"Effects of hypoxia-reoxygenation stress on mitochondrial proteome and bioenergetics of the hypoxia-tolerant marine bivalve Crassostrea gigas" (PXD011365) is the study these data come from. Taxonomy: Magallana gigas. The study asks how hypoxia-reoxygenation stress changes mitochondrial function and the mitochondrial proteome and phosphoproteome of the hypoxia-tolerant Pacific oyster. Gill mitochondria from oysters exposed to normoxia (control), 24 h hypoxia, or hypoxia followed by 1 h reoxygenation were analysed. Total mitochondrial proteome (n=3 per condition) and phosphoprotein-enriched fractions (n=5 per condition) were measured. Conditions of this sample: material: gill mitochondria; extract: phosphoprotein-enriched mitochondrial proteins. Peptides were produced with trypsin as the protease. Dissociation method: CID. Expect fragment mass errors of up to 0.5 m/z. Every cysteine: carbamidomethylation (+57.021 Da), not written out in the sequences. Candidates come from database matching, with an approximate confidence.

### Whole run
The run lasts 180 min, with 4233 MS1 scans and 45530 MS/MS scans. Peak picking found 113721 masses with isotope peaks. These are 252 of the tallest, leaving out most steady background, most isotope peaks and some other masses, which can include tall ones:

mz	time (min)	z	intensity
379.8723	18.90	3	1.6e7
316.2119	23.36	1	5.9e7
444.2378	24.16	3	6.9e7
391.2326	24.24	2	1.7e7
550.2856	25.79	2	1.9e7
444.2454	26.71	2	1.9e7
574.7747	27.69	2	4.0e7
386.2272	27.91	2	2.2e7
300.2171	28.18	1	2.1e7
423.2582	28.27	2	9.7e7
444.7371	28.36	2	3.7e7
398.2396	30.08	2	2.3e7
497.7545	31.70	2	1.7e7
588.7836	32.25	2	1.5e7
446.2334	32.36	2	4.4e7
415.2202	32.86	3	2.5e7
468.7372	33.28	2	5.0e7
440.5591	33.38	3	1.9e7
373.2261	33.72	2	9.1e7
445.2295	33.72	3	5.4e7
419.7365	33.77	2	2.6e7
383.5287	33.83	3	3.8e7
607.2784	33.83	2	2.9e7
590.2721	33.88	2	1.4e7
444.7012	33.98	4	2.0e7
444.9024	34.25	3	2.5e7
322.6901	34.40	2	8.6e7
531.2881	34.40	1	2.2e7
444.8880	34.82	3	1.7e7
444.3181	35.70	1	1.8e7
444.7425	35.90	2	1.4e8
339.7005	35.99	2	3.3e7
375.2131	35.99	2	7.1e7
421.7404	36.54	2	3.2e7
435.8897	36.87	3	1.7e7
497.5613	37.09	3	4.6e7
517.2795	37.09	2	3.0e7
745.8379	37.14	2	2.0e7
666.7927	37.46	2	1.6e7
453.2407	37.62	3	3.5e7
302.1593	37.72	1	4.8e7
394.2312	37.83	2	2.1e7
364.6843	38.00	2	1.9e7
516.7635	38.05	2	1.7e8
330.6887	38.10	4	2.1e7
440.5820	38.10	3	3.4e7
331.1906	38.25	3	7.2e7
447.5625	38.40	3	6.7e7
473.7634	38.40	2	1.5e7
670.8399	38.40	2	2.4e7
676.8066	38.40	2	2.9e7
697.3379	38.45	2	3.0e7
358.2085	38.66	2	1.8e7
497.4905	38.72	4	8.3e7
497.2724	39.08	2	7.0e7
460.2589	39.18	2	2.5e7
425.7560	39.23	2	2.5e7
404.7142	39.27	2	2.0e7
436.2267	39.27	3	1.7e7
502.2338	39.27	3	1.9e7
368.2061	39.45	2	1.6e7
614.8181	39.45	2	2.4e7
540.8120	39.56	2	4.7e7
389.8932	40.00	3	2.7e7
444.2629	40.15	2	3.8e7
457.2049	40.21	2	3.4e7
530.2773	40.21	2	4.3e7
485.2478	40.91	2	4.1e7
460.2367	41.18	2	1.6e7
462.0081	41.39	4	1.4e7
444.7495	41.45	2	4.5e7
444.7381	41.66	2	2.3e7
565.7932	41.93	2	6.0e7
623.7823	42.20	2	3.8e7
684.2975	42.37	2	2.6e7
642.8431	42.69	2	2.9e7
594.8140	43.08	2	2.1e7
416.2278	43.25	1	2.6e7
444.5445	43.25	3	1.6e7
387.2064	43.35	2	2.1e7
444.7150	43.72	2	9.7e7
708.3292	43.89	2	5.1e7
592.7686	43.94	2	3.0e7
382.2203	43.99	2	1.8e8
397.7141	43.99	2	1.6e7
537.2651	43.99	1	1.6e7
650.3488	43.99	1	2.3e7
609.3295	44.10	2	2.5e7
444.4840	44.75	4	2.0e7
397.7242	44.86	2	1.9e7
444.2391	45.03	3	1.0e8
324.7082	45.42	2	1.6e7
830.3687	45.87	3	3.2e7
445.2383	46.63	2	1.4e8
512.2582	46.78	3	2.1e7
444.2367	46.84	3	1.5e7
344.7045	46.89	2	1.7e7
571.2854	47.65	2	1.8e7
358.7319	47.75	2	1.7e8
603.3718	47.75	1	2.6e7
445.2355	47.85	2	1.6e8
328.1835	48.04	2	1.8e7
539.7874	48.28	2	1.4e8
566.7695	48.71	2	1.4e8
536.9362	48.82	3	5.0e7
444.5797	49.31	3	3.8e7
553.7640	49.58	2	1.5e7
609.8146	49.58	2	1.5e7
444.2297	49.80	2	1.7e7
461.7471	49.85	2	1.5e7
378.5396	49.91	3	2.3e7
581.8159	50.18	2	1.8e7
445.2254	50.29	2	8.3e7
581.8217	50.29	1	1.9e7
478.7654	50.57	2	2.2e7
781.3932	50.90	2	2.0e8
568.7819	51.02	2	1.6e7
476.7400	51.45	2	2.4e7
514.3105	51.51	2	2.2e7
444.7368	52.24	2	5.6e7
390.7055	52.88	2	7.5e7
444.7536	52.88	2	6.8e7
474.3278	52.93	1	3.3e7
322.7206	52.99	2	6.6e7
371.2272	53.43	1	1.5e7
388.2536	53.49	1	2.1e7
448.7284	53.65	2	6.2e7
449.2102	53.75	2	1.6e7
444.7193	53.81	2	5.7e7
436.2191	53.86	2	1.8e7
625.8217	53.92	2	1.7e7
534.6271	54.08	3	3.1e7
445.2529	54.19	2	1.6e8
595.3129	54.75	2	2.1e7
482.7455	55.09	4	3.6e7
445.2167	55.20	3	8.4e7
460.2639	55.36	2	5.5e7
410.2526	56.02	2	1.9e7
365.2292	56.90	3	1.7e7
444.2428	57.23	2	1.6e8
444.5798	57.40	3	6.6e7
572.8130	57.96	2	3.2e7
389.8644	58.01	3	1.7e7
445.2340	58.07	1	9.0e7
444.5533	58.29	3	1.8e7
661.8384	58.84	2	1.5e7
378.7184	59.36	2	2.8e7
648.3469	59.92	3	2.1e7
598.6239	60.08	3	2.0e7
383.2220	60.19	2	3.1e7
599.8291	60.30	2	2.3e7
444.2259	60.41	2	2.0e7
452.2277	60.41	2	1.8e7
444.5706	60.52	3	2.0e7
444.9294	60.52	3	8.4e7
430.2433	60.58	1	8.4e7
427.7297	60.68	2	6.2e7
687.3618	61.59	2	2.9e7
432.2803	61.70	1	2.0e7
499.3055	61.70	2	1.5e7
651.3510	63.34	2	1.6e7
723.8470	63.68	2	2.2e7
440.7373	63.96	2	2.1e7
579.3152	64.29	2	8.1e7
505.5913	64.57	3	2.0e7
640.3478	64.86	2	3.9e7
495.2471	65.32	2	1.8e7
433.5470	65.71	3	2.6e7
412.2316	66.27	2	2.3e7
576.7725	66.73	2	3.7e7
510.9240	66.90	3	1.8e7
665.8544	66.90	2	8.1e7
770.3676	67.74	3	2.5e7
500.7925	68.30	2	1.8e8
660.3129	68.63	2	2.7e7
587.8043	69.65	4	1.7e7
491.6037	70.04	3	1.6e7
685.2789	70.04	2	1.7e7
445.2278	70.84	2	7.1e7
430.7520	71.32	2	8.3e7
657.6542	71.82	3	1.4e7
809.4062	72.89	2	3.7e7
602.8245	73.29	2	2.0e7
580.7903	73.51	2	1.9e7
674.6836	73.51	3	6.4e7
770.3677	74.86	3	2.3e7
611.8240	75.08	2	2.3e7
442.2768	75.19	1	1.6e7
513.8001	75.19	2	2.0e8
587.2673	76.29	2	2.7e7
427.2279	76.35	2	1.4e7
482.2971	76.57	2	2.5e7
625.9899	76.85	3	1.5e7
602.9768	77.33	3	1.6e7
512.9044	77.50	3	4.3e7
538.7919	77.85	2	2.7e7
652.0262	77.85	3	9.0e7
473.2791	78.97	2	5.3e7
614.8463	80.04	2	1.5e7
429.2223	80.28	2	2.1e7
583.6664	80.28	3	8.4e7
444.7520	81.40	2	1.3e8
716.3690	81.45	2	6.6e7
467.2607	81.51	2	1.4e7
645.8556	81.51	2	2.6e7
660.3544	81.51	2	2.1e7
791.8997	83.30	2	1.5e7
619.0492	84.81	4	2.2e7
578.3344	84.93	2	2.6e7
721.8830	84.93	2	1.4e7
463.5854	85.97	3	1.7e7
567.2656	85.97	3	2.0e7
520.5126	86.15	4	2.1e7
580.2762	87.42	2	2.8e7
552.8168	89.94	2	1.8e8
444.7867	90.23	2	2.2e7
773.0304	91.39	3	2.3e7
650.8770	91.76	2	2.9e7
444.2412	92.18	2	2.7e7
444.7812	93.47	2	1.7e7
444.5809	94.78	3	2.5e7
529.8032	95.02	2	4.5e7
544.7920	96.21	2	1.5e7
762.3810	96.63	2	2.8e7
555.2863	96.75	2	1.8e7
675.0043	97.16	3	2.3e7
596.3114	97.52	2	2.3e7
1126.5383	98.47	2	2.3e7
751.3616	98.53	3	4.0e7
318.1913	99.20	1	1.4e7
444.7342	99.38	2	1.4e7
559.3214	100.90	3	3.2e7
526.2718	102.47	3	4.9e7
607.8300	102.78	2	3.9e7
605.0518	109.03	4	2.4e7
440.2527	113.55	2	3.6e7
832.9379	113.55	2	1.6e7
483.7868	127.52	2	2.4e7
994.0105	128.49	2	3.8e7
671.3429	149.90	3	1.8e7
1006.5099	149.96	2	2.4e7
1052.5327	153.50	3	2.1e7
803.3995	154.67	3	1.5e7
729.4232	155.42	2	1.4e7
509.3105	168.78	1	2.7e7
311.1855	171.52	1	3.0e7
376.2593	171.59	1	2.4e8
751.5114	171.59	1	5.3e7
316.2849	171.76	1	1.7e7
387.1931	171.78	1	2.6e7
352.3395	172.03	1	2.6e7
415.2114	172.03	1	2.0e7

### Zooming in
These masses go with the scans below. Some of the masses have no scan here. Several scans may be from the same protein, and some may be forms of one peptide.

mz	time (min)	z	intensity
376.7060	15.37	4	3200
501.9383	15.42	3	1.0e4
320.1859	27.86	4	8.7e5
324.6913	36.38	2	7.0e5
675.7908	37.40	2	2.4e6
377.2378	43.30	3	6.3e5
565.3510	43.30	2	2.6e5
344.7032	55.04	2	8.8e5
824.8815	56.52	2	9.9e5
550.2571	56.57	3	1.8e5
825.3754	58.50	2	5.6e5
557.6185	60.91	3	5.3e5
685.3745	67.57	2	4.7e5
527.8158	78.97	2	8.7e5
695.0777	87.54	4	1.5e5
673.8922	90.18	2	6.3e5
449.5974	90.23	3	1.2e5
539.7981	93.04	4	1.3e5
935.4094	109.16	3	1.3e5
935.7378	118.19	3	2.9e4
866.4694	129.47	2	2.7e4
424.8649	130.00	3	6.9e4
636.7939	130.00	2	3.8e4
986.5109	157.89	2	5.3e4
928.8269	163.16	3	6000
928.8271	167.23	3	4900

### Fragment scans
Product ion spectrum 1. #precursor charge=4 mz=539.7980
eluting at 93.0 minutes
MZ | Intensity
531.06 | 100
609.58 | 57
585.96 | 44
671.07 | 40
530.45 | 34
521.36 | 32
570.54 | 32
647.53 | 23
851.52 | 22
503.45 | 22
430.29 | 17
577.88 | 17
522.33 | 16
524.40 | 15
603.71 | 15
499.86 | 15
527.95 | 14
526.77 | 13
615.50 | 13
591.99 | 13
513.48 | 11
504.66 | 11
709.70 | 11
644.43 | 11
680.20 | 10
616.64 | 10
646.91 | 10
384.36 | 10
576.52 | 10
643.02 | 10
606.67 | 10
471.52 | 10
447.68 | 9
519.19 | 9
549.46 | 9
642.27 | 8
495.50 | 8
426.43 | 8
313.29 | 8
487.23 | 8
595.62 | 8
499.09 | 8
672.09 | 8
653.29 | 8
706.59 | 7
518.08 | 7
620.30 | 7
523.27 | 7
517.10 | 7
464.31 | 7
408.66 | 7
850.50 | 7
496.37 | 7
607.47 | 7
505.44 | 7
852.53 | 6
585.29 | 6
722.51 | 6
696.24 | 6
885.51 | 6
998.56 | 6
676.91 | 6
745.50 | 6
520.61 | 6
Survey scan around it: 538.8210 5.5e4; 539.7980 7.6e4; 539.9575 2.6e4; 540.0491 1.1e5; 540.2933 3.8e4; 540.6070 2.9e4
Fragment assignments:
430.29  y4
644.43  y6 +TL
745.50  y7 +T
606.67  y12++
591.99  y17+++
615.50  y18+++ +A
313.29  b4
384.36  b5 +A
671.07  b14++
706.59  b15++ +A
998.56  y10-NH3
ID: AGALAPLDVHVPAQATTLGPEK
Confidence: very high
Runners-up: none

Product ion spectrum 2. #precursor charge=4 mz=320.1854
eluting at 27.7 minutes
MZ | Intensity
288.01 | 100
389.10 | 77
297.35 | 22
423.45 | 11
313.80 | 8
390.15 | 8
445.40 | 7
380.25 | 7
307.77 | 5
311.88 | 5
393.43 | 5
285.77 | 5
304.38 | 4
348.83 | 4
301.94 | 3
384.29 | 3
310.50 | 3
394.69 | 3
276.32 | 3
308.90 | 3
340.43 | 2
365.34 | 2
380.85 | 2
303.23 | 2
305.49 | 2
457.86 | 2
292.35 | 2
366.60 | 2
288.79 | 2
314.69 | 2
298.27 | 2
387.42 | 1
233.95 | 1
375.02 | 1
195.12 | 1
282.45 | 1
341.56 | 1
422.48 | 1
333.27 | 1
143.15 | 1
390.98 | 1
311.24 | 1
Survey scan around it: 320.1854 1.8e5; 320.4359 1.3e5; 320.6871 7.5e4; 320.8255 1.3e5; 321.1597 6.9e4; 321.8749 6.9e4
Fragment assignments:
389.10  y3 +LEK
297.35  b8+++
390.15  y3 isotope
ID: GHIEKNPLLEK
Confidence: low
Runners-up: GHPAAKVDILEK (very low)

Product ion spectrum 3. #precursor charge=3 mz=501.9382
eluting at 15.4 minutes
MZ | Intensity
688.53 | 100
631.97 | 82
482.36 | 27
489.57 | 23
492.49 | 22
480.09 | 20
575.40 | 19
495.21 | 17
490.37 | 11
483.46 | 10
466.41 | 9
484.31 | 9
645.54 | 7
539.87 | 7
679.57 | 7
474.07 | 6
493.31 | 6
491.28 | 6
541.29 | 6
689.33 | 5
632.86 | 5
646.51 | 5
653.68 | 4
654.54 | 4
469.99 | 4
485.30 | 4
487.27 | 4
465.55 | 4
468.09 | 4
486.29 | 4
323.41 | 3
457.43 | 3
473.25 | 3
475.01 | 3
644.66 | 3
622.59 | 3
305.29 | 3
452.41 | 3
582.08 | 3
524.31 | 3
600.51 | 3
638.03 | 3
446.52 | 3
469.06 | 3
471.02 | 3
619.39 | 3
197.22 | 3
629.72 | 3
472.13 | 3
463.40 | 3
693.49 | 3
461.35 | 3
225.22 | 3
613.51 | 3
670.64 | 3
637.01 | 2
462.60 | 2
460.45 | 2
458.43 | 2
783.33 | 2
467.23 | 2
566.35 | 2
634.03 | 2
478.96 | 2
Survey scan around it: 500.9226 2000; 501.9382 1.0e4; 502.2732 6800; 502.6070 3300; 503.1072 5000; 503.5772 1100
Fragment assignments:
305.29  y3 +SAK
619.39  y6 +KGE
482.36  y10++
575.40  y12++ +AD
631.97  y13++ +L
688.53  y14++ +L
541.29  b5
ID: KLLADASGEKGESAK
Confidence: very high
Runners-up: none

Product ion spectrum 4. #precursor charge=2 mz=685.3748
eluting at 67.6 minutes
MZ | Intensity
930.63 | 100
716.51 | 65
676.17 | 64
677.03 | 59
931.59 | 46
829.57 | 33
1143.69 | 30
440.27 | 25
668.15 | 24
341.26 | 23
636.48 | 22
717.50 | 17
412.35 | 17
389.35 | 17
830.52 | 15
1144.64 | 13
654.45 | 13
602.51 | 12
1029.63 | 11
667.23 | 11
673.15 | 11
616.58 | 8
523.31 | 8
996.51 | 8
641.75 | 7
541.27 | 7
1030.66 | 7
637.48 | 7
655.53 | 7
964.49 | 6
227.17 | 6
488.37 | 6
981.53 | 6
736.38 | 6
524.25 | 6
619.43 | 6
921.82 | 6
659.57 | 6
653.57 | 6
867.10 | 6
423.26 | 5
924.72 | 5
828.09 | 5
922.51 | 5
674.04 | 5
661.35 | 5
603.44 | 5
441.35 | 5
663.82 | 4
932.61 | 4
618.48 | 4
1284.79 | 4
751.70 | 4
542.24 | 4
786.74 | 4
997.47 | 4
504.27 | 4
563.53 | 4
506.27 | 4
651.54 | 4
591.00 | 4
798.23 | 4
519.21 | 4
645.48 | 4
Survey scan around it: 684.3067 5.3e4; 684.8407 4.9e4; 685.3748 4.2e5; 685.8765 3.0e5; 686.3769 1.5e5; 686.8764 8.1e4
Fragment assignments:
389.35  y3 +TLR
488.37  y4 +V
602.51  y5 +N
716.51  y6 +N
829.57  y7 +I
930.63  y8 +T
1029.63  y9 +V
1143.69  y10 +N
227.17  b2 +PE
341.26  b3 +N
440.27  b4 +V
541.27  b5 +T
654.45  b6 +I
981.53  b9 +NNV
423.26  b4-NH3
523.31  b5-H2O
636.48  b6-H2O
964.49  b9-NH3
412.35  a4
676.17  precursor-H2O++
441.35  b4 isotope
603.44  y5 isotope
655.53  b6 isotope
717.50  y6 isotope
830.52  y7 isotope
931.59  y8 isotope
1030.66  y9 isotope
1144.64  y10 isotope
ID: PENVTINNVTLR
Confidence: very high
Runners-up: none

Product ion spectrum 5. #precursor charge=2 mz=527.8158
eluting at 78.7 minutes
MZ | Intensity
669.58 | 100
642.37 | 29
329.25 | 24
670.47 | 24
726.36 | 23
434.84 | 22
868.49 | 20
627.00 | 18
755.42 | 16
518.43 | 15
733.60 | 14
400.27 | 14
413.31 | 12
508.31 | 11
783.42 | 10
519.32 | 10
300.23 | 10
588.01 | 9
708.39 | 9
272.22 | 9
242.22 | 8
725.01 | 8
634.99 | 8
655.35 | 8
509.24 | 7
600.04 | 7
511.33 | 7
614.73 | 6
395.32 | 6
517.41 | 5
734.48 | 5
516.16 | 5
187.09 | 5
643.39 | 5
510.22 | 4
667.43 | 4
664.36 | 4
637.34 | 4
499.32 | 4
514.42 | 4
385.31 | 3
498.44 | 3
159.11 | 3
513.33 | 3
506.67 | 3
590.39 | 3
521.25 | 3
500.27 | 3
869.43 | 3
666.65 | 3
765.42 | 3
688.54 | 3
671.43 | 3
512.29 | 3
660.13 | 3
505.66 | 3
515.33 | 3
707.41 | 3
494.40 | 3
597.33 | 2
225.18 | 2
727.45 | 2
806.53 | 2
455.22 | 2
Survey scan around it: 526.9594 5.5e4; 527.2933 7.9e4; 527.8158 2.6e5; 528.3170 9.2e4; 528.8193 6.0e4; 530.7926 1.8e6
Fragment assignments:
329.25  y3 +GPR
400.27  y4 +A
642.37  y6 +LE
755.42  y7 +L
868.49  y8 +L
434.84  y8++
187.09  b2 +SV
300.23  b3 +L
413.31  b4 +L
655.35  b6 +LE
726.36  b7 +A
783.42  b8 +G
511.33  y5-H2O
395.32  b4-H2O
508.31  b5-H2O
637.34  b6-H2O
708.39  b7-H2O
765.42  b8-H2O
159.11  a2
385.31  a4
272.22  y2 or a3
643.39  y6 isotope
727.45  b7 isotope
869.43  y8 isotope
ID: SVLLLEAGPR
Confidence: very high
Runners-up: none

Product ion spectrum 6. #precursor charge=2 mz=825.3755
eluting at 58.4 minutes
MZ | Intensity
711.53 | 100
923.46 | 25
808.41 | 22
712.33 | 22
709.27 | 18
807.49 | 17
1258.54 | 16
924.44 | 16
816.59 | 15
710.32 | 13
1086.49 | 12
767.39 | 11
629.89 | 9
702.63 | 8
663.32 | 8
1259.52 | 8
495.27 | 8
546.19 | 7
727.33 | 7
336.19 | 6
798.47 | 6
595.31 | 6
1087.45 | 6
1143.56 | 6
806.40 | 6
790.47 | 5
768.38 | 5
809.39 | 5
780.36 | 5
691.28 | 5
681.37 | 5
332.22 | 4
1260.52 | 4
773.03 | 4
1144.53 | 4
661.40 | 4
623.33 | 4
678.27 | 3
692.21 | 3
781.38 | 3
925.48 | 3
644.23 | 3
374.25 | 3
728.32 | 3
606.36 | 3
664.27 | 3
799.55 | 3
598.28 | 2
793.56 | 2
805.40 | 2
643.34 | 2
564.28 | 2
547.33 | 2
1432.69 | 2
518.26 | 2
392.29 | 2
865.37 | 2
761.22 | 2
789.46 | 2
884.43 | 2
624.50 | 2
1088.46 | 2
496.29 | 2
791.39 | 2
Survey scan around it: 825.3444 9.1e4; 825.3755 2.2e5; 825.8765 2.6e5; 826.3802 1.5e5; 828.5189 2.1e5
Fragment assignments:
332.22  y3 +NAK
495.27  y4 +Y
623.33  y5 +Q
767.39  y7 +GS
923.46  y9 +VG
1086.49  y10 +Y
1143.56  y11 +G
1258.54  y12 +N[+0.9840]
629.89  y12++
711.53  y13++ +Y
392.29  b3 +EVY
564.28  b5 +N[+0.9840]G
727.33  b6 +Y
1432.69  b13
606.36  y5-NH3
806.40  y8-H2O
374.25  b3-H2O
546.19  b5-H2O
709.27  b6-H2O
808.41  b7-H2O
865.37  b8-H2O
798.47  a7
710.32  y6 or b6-NH3
816.59  precursor-H2O++
496.29  y4 isotope
624.50  y5 isotope
728.32  b6 isotope
768.38  y7 isotope
924.44  y9 isotope
1087.45  y10 isotope
1144.53  y11 isotope
1259.52  y12 isotope
ID: EVYN[+0.9840]GYVGGSQYNAK
Confidence: high
Runners-up: none

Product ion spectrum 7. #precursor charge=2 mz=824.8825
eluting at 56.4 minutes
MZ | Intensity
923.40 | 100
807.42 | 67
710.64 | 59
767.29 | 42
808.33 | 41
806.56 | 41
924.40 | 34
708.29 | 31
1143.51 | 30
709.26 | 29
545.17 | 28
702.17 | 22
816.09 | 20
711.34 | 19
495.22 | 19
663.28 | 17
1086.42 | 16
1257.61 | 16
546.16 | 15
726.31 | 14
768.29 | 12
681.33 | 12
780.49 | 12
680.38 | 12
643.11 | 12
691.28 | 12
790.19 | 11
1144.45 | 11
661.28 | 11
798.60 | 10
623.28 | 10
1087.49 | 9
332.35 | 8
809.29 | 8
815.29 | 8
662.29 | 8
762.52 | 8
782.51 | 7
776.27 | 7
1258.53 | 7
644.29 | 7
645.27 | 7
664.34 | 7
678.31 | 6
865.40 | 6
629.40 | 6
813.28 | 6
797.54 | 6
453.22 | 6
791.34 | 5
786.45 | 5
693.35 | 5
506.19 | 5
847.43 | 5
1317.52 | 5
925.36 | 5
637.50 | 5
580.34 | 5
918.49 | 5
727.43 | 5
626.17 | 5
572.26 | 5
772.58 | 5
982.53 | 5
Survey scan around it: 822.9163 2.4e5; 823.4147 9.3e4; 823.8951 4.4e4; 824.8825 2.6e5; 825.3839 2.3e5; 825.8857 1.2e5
Against scan 6, the neutral mass is about 0.99 Da lighter. Recurring here: scan 6's y3, y4, y5, y7, y9, y10, y11 and y12++.
Fragment assignments:
332.35  y3 +NAK
495.22  y4 +Y
623.28  y5 +Q
767.29  y7 +GS
923.40  y9 +VG
1086.42  y10 +Y
1143.51  y11 +G
572.26  y11++
1257.61  y12 +N
629.40  y12++
710.64  y13++ +Y
506.19  b4
726.31  b6 +GY
1317.52  b12
693.35  y6-NH3
453.22  y9-H2O++
545.17  b5-H2O
708.29  b6-H2O
865.40  b8-NH3
807.42  b7-H2O or y8-NH3
816.09  precursor-H2O++
727.43  b6 isotope
768.29  y7 isotope
924.40  y9 isotope
1087.49  y10 isotope
1144.45  y11 isotope
1258.53  y12 isotope
ID: EVYNGYVGGSQYNAK
Confidence: very high
Runners-up: none

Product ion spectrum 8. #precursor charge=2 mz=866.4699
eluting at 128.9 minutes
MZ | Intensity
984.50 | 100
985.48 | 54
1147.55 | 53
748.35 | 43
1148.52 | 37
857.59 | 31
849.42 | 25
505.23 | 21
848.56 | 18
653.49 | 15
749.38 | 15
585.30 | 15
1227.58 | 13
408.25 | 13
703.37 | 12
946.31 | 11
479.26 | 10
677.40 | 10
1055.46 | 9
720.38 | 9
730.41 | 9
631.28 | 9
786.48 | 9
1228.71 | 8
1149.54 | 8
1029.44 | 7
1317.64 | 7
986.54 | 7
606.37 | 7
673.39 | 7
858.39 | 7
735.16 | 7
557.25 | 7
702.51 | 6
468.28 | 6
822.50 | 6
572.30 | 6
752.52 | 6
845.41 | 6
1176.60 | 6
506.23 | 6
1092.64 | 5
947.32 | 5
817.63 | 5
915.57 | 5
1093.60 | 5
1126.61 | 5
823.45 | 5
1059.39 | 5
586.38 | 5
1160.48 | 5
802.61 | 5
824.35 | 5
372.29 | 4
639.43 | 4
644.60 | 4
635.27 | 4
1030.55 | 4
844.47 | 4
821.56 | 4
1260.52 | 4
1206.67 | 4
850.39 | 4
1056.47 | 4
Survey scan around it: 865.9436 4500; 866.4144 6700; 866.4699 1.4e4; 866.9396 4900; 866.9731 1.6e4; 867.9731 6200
Fragment assignments:
408.25  y3 +FNK
505.23  y4 +P
606.37  y5 +T
677.40  y6 +A
984.50  y9 +PPI
1147.55  y10 +Y
631.28  y11++ +I
1317.64  y12 +G
703.37  y13++ +S
752.52  y14++ +V
585.30  b6
748.35  b7 +Y
845.41  b8 +P
1055.46  b10 +PI
1126.61  b11 +A
1227.58  b12 +T
730.41  b7-H2O
557.25  a6
720.38  a7
857.59  precursor-H2O++
506.23  y4 isotope
586.38  b6 isotope
749.38  b7 isotope
985.48  y9 isotope
1056.47  b10 isotope
1148.52  y10 isotope
1228.71  b12 isotope
ID: LDVSGIYPPIATPFNK
Confidence: very high
Runners-up: none

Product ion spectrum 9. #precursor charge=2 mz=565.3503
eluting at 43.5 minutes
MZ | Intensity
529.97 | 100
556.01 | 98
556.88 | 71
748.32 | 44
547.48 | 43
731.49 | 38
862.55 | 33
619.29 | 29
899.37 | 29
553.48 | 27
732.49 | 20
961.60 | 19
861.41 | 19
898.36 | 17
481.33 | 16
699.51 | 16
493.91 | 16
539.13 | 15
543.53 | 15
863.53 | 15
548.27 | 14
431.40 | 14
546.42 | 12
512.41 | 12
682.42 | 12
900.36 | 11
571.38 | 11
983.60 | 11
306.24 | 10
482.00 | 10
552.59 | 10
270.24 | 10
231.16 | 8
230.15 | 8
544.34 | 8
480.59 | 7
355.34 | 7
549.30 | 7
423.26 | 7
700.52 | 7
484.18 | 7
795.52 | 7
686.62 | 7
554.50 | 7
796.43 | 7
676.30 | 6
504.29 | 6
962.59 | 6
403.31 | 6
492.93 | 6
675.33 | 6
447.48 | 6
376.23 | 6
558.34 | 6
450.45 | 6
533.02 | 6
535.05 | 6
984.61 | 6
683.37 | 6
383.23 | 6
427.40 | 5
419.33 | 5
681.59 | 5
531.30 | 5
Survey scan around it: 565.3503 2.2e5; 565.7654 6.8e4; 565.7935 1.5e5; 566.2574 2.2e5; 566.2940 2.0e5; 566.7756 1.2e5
Fragment assignments:
571.38  y5
699.51  y6 +K
862.55  y7 +Y
961.60  y8 +V
481.33  y8++
529.97  y9++ +P
431.40  b4
983.60  b9
553.48  y5-H2O
681.59  y6-H2O
682.42  y6-NH3
403.31  a4
556.01  precursor-H2O++
683.37  y6-NH3 isotope
700.52  y6 isotope
863.53  y7 isotope
962.59  y8 isotope
984.61  b9 isotope
ID: APVYKPITLK
Confidence: very high
Runners-up: none

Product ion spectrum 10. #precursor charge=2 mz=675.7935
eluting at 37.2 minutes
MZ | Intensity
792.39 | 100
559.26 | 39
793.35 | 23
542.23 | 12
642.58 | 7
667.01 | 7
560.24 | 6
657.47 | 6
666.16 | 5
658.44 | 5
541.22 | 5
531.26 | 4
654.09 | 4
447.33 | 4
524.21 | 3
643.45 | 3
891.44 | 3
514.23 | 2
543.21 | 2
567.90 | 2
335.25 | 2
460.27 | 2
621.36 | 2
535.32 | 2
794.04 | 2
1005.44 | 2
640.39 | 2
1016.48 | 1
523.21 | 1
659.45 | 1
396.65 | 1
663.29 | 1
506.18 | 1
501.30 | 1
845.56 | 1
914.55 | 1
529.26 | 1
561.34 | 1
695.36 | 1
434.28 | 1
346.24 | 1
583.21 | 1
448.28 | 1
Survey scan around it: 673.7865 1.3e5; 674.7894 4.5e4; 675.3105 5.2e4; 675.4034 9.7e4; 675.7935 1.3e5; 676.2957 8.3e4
Fragment assignments:
335.25  y2 +CR
434.28  y3 +V
535.32  y4 +T
792.39  y6 +PC
891.44  y7 +V
567.90  y9++ +EN
460.27  b4
559.26  b5 +V
1016.48  b9
541.22  b5-H2O
542.23  b5-NH3
531.26  a5
667.01  precursor-H2O++
543.21  b5-NH3 isotope
560.24  b5 isotope
793.35  y6 isotope
ID: TDENVPCTVCR
Confidence: very high
Runners-up: none

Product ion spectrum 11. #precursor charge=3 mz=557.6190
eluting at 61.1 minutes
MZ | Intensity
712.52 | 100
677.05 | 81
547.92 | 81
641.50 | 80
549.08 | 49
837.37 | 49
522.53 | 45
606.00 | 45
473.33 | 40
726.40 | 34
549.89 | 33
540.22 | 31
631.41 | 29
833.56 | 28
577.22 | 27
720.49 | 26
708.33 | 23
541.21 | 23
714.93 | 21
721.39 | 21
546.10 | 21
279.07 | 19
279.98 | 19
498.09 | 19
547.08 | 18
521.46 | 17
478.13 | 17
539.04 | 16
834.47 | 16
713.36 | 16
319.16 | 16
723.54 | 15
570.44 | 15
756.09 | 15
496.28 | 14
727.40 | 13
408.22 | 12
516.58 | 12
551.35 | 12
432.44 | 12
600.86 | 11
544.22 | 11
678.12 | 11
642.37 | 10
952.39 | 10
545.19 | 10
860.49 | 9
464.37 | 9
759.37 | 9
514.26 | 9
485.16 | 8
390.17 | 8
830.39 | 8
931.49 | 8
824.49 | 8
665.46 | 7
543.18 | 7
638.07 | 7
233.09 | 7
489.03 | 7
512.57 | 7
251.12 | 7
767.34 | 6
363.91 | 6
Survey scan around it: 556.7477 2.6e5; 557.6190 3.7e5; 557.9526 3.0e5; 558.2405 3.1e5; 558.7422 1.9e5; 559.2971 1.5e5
Fragment assignments:
726.40  y6
363.91  y6++
432.44  y7++ +H
489.03  y8++ +L
570.44  y9++ +Y
606.00  y10++ +A
641.50  y11++ +A
677.05  y12++ +A
712.52  y13++ +A
756.09  y14++ +S
319.16  b3 +CSA
390.17  b4 +A
473.33  b9++
708.33  y6-H2O
514.26  b6-H2O
464.37  b9-H2O++
727.40  y6 isotope
ID: CSAAAAYLHPIVNQR
Confidence: very high
Runners-up: none

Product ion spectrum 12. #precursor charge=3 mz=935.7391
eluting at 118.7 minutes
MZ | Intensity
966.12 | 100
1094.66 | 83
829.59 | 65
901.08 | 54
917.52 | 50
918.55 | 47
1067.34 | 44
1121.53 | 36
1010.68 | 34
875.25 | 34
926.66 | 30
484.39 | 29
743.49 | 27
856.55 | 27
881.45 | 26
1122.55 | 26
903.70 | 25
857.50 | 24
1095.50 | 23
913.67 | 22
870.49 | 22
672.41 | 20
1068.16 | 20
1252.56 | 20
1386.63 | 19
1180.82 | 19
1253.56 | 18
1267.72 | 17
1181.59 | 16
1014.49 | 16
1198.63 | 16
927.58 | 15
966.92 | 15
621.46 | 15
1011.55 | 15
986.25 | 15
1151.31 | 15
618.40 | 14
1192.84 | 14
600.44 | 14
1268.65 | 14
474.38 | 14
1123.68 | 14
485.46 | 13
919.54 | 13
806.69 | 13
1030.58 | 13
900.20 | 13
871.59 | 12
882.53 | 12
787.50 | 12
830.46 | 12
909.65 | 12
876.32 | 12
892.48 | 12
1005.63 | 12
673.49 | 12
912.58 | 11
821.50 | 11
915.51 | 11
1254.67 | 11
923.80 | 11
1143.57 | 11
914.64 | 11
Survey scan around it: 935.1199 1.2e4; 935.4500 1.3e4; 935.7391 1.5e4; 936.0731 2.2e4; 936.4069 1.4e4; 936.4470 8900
Fragment assignments:
881.45  y7
1143.57  y9 +YV
787.50  y13++
917.52  y15++ +PY
966.12  y16++ +P
1094.66  y18++ +PC
1151.31  y19++ +L
618.40  b6
875.25  b8 +PC
913.67  b16++
1192.84  b21++
672.41  b12-H2O++
876.32  b8 isotope
882.53  y7 isotope
ID: TVCGSLPCPPYEN[+0.9840]GEYVSCIVCSR
Confidence: moderate
Runners-up: none

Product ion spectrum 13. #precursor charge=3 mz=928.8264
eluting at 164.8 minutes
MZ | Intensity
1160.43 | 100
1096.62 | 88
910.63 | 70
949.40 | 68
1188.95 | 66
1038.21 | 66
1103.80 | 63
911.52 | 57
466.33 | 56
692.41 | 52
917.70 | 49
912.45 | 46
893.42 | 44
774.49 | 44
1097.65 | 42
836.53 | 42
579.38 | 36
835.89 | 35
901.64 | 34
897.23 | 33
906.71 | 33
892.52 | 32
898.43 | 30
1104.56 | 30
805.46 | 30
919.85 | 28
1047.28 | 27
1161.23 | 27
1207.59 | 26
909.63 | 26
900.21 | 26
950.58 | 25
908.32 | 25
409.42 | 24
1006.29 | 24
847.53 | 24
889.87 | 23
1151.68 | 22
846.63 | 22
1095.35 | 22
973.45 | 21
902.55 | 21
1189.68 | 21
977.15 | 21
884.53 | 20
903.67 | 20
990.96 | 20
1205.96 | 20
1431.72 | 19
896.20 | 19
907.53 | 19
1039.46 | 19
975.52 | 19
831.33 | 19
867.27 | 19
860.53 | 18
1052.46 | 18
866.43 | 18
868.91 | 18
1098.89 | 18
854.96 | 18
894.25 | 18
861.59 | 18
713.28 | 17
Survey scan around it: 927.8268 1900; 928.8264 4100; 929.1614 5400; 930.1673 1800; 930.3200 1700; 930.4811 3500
Fragment assignments:
466.33  y4
579.38  y5 +I
692.41  y6 +I
805.46  y7 +L
892.52  y8 +S
949.40  y9 +G
1096.62  y10 +F
906.71  y19++
1006.29  y22++ +GAA
774.49  b9
831.33  b10 +G
973.45  b12 +AA
1431.72  b18
990.96  b24++
1047.28  b25++ +L
1103.80  b26++ +I
1160.43  b27++ +I
1188.95  b28++ +G
884.53  b11-H2O
835.89  b21-H2O++
909.63  b22-H2O++
1038.21  b25-H2O++
950.58  y9 isotope
1097.65  y10 isotope
ID: YIGAGAAAVGAAGSGSGIGTVFGSLIIGYAR
Confidence: high
Runners-up: none

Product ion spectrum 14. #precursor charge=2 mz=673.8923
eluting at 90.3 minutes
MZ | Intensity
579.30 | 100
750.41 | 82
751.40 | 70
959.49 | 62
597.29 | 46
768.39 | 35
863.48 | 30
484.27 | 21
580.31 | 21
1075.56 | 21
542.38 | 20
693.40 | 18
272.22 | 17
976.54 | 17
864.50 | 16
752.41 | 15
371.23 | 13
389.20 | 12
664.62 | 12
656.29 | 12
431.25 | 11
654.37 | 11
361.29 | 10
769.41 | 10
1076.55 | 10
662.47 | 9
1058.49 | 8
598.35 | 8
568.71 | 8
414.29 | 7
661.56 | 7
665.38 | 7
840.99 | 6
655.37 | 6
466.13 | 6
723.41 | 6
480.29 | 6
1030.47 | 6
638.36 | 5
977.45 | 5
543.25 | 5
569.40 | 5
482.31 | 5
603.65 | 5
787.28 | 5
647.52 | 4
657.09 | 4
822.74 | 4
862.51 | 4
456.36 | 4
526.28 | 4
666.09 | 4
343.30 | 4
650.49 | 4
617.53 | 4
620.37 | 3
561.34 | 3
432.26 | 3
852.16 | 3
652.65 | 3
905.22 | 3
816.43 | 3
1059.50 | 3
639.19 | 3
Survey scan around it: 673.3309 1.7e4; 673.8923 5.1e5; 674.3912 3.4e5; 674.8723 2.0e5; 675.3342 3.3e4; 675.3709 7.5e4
Fragment assignments:
272.22  y2 +PR
482.31  y4 +PL
579.30  y5 +P
693.40  y6 +N
750.41  y7 +G
863.48  y8 +L
976.54  y9 +I
638.36  y12++ +ADI
371.23  b4
484.27  b5 +I
597.29  b6 +L
654.37  b7 +G
768.39  b8 +N
1075.56  b11 +PPL
561.34  y5-H2O
1058.49  b11-NH3
456.36  a5
580.31  y5 isotope
598.35  b6 isotope
655.37  b7 isotope
769.41  b8 isotope
864.50  y8 isotope
977.45  y9 isotope
1059.50  b11-NH3 isotope
1076.55  b11 isotope
ID: AADIILGNPPLPR
Confidence: very high
Runners-up: none

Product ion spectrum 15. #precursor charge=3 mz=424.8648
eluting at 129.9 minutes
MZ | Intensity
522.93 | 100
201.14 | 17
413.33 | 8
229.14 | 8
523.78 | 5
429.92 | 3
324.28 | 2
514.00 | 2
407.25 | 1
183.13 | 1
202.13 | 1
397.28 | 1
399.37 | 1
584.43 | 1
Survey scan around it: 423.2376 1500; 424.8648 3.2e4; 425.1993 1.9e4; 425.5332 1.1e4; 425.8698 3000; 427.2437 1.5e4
Fragment assignments:
429.92  y6++
522.93  y7++ +W
229.14  b2 +DL
201.14  a2
ID: DLWHWDSWK
Confidence: high
Runners-up: none

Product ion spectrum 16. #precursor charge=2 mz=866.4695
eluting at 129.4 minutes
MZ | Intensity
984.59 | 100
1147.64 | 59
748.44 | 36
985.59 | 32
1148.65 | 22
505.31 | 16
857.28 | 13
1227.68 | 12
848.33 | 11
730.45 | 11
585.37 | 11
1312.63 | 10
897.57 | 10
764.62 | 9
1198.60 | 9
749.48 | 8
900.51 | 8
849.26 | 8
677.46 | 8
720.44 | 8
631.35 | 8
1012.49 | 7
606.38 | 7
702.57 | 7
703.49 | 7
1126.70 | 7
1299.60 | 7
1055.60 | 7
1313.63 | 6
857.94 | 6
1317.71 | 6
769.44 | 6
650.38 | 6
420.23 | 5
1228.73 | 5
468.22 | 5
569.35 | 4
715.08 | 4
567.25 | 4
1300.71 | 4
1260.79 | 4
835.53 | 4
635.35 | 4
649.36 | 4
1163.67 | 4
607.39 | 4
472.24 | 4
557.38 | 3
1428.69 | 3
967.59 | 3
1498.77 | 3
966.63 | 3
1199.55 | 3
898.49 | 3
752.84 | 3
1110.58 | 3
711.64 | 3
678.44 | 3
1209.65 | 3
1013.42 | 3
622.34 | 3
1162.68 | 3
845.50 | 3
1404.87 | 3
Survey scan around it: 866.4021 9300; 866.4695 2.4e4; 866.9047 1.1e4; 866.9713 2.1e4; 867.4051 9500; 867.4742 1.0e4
The same precursor as scan 8. Recurring here: that scan's b11, b12, y4, y5, y6, y9, y10 and y12.
Fragment assignments:
505.31  y4
606.38  y5 +T
677.46  y6 +A
984.59  y9 +PPI
1147.64  y10 +Y
1260.79  y11 +I
1317.71  y12 +G
1404.87  y13 +S
472.24  b5
585.37  b6 +I
748.44  b7 +Y
845.50  b8 +P
1055.60  b10 +PI
1126.70  b11 +A
1227.68  b12 +T
966.63  y9-H2O
967.59  y9-NH3
567.25  b6-H2O
730.45  b7-H2O
1209.65  b12-H2O
557.38  a6
720.44  a7
857.28  precursor-H2O++
607.39  y5 isotope
678.44  y6 isotope
749.48  b7 isotope
985.59  y9 isotope
1148.65  y10 isotope
1228.73  b12 isotope
ID: LDVSGIYPPIATPFNK
Confidence: very high
Runners-up: none

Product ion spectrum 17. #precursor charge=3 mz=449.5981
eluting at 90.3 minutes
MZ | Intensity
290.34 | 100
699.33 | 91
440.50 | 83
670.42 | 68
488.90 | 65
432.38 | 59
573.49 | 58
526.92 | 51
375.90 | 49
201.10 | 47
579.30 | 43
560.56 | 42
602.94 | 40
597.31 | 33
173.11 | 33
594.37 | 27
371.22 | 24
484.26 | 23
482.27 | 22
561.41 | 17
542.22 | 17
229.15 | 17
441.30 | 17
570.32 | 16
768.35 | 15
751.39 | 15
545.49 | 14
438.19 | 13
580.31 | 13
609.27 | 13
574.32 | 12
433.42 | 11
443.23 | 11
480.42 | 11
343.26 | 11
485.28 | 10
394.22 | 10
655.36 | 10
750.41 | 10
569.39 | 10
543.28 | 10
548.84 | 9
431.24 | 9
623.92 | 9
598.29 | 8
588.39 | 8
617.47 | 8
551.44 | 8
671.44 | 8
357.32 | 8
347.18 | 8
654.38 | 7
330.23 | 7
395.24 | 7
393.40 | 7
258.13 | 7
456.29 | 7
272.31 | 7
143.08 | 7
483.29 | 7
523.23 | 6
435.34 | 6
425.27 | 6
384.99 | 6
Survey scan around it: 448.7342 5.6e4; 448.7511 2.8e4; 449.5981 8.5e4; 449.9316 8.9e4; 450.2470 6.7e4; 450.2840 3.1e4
Same neutral mass as scan 14, in a different charge state and at about the same time. The peaks in common include that scan's b4, b5, b6, b7, b8, y4, y5 and y7.
Fragment assignments:
482.27  y4
579.30  y5 +P
347.18  y6++ +N
750.41  y7 +G
375.90  y7++
432.38  y8++ +L
488.90  y9++ +I
545.49  y10++ +I
602.94  y11++ +D
143.08  b2 +AA
258.13  b3 +D
371.22  b4 +I
484.26  b5 +I
597.31  b6 +L
654.38  b7 +G
768.35  b8 +N
456.29  a5
290.34  b6-H2O++ or y5++
483.29  y4 isotope
485.28  b5 isotope
580.31  y5 isotope
598.29  b6 isotope
ID: AADIILGNPPLPR
Confidence: very high
Runners-up: none

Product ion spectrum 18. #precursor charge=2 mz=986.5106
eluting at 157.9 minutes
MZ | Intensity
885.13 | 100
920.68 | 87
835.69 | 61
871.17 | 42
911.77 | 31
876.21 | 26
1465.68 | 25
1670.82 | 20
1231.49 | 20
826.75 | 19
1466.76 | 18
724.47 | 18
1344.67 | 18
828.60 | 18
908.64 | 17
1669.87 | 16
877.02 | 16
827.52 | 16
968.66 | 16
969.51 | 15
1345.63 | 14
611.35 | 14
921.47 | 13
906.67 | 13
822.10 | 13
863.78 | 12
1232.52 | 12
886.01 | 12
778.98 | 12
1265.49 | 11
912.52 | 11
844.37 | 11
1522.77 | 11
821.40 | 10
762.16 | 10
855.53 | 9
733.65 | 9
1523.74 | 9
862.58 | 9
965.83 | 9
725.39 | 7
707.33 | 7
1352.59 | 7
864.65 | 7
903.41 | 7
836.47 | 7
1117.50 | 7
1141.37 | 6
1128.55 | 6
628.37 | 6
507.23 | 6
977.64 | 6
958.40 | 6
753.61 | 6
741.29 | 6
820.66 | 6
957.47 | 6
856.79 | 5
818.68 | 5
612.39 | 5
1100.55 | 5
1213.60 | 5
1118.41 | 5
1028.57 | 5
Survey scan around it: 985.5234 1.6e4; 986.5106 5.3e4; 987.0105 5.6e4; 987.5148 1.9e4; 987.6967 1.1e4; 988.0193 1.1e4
Fragment assignments:
507.23  y5
707.33  y7 +SL
844.37  y8 +H
957.47  y9 +L
1117.50  y10 +C
1231.49  y11 +N
1344.67  y12 +I
1670.82  y15 +LNV
628.37  b6
741.29  b7 +I
855.53  b8 +N
1128.55  b10 +CL
1265.49  b11 +H
1352.59  b12 +S
1465.68  b13 +L
1522.77  b14 +G
1669.87  b15 +F
885.13  b16++ +V
920.68  b17++ +A
1213.60  y11-H2O
611.35  b6-NH3
724.47  b7-NH3 or b13-H2O++
835.69  b15++ or y15++
977.64  precursor-H2O++
612.39  b6-NH3 isotope
1118.41  y10 isotope
1232.52  y11 isotope
1345.63  y12 isotope
1466.76  b13 isotope
1523.74  b14 isotope
ID: GPFLNVINCLHSLGFVAN
Confidence: very high
Runners-up: none

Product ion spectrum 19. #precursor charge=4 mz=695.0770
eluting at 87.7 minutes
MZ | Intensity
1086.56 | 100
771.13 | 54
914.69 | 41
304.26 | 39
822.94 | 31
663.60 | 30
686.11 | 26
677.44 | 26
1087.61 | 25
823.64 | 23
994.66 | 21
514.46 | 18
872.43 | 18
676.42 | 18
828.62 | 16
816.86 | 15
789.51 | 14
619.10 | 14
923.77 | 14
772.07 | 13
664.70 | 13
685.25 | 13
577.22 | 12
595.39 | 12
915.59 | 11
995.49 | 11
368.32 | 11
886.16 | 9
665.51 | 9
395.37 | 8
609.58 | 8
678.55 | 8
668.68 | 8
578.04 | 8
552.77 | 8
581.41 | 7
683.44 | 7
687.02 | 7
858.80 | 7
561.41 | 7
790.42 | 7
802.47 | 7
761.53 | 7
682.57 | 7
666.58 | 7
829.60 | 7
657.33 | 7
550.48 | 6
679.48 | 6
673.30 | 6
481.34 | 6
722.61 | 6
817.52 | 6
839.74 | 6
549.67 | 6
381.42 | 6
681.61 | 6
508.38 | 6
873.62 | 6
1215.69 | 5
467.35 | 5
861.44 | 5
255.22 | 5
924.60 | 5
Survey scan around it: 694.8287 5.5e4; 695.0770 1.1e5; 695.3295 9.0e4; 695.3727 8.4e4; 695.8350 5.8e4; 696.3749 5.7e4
Fragment assignments:
722.61  y13++
771.13  y14++ +P
514.46  y14+++
828.62  y15++ +D
886.16  y16++ +D
914.69  y17++ +G
994.66  y18++ +C
663.60  y18+++
822.94  y22+++
577.22  b4
676.42  b5 +V
789.51  b6 +I
395.37  b6++
561.41  b9++ +CGD
619.10  b10++ +D
790.42  b6 isotope
ID: YFEHVICGDDPDTEPKPAPYNALK with an M+1 precursor
Confidence: high
Runners-up: none

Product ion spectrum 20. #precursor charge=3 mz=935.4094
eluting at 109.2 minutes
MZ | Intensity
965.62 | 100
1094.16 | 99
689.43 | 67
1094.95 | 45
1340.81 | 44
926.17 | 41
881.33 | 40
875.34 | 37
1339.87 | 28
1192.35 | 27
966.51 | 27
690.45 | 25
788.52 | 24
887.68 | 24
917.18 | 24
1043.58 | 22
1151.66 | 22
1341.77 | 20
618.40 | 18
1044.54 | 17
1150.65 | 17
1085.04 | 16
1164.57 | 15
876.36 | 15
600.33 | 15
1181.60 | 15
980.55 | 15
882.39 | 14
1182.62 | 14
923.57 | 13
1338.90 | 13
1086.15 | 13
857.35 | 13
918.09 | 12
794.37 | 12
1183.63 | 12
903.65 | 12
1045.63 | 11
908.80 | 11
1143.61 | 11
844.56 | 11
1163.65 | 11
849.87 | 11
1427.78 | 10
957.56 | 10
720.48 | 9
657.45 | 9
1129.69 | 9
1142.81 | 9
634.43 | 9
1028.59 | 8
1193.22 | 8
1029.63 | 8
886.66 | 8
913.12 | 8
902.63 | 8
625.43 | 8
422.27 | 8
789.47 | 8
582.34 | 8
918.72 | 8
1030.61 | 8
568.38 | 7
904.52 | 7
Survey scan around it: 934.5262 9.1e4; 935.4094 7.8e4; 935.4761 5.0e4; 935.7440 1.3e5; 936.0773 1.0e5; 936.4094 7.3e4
Fragment assignments:
422.27  y3 +CSR
634.43  y5 +IV
794.37  y6 +C
881.33  y7 +S
980.55  y8 +V
1143.61  y9 +Y
917.18  y15++
965.62  y16++ +P
1094.16  y18++ +PC
1150.65  y19++ +L
618.40  b6
875.34  b8 +PC
913.12  b16++
1142.81  b20++
1192.35  b21++ +V
600.33  b6-H2O
857.35  b8-H2O
876.36  b8 isotope
882.39  y7 isotope
ID: TVCGSLPCPPYENGEYVSCIVCSR
Confidence: high
Runners-up: none

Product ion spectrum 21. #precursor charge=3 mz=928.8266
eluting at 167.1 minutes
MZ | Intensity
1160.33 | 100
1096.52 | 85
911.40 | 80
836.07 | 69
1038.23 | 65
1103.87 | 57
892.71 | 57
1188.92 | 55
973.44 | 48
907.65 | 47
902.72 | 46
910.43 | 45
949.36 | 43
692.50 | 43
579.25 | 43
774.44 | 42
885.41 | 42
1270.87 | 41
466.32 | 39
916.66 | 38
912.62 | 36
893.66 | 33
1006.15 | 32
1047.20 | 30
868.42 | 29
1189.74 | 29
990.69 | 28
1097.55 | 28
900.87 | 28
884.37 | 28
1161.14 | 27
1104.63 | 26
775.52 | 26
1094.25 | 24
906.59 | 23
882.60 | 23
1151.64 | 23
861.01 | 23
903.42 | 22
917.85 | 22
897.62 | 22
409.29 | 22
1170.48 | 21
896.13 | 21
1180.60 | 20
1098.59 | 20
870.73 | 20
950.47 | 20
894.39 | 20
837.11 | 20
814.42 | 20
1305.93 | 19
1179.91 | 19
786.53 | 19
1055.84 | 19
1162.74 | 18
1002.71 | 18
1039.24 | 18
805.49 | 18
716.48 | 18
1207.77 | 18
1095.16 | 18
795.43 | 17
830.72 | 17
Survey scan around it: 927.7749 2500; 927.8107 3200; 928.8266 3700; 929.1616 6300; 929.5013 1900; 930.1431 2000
Same precursor as scan 13, but 2 min later. Shared peaks include that scan's y5, y6, y7, y8, y9, y10, y19++ and y22++.
Fragment assignments:
409.29  y3 +YAR
466.32  y4 +G
579.25  y5 +I
692.50  y6 +I
805.49  y7 +L
892.71  y8 +S
949.36  y9 +G
1096.52  y10 +F
906.59  y19++
1006.15  y22++ +GAA
1055.84  y23++ +V
774.44  b9
973.44  b12 +GAA
716.48  b18++
795.43  b20++ +GT
990.69  b24++
1047.20  b25++ +L
1103.87  b26++ +I
1160.33  b27++ +I
1188.92  b28++ +G
1305.93  b30++ +YA
786.53  b20-H2O++
836.07  b21-H2O++
1038.23  b25-H2O++
775.52  b9 isotope
893.66  y8 isotope
950.47  y9 isotope
1097.55  y10 isotope
ID: YIGAGAAAVGAAGSGSGIGTVFGSLIIGYAR
Confidence: high
Runners-up: none

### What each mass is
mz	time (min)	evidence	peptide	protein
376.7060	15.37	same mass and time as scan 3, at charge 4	KLLADASGEKGESAK	NADH dehydrogenase [ubiquinone] 1 alpha subcomplex subunit 7 (A0A8W8K8P3)
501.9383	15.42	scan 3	KLLADASGEKGESAK	NADH dehydrogenase [ubiquinone] 1 alpha subcomplex subunit 7 (A0A8W8K8P3)
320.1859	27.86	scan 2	GHIEKNPLLEK (only a guess)	60S acidic ribosomal protein P0 (K1QWX2), if the peptide is right
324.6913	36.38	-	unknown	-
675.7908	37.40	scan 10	TDENVPCTVCR	Short-chain collagen C4 (K1R7U4)
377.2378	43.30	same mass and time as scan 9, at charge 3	APVYKPITLK	Choline dehydrogenase (A0A8W8K470)
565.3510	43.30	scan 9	APVYKPITLK	Choline dehydrogenase (A0A8W8K470)
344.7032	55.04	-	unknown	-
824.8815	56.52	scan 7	EVYNGYVGGSQYNAK	Short-chain collagen C4 (K1R7U4)
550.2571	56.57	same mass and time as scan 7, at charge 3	EVYNGYVGGSQYNAK	Short-chain collagen C4 (K1R7U4)
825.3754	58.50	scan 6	EVYN[+0.9840]GYVGGSQYNAK	Short-chain collagen C4 (K1R7U4)
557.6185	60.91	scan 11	CSAAAAYLHPIVNQR	Choline dehydrogenase (A0A8W8K470)
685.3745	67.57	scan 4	PENVTINNVTLR	Choline dehydrogenase (A0A8W8K470)
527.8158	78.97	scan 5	SVLLLEAGPR	Choline dehydrogenase (A0A8W8K470)
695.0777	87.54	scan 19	YFEHVICGDDPDTEPKPAPYNALK with an M+1 precursor	Choline dehydrogenase (A0A8W8K470)
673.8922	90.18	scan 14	AADIILGNPPLPR	Choline dehydrogenase (A0A8W8K470)
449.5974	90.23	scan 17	AADIILGNPPLPR	Choline dehydrogenase (A0A8W8K470)
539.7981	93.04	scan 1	AGALAPLDVHVPAQATTLGPEK	60S acidic ribosomal protein P0 (K1QWX2)
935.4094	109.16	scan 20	TVCGSLPCPPYENGEYVSCIVCSR	Short-chain collagen C4 (K1R7U4)
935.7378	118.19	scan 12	TVCGSLPCPPYEN[+0.9840]GEYVSCIVCSR (uncertain)	Short-chain collagen C4 (K1R7U4), if the peptide is right
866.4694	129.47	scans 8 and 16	LDVSGIYPPIATPFNK	Dihydrodipicolinate synthase-like, mitochondrial (K1QTQ6)
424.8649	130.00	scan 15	DLWHWDSWK	Choline dehydrogenase (A0A8W8K470)
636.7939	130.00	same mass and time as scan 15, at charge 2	DLWHWDSWK	Choline dehydrogenase (A0A8W8K470)
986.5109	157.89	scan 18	GPFLNVINCLHSLGFVAN	Calponin-homology (CH) domain-containing protein (A0A8W8N8L9)
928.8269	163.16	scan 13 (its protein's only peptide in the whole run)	YIGAGAAAVGAAGSGSGIGTVFGSLIIGYAR	ATPase protein 9 (A0A8W8NCN1) (rests on one peptide)
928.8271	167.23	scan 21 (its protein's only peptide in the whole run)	YIGAGAAAVGAAGSGSGIGTVFGSLIIGYAR	ATPase protein 9 (A0A8W8NCN1) (rests on one peptide)

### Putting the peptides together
- Scans 4, 5, 9, 11, 14, 15, 17 and 19: 7 peptides of Choline dehydrogenase (A0A8W8K470, Magallana gigas). These scans cover residues 56-67, 222-245, 664-682, 833-847, 1164-1176 and 1179-1188 of its 1191 residues.
- Scans 6, 7, 10 and 20: 3 peptides of Short-chain collagen C4 (CGI_10018585, K1R7U4, Magallana gigas). These scans cover residues 65-79, 124-134 and 201-224 of its 224 residues. Scan 12 may belong here too.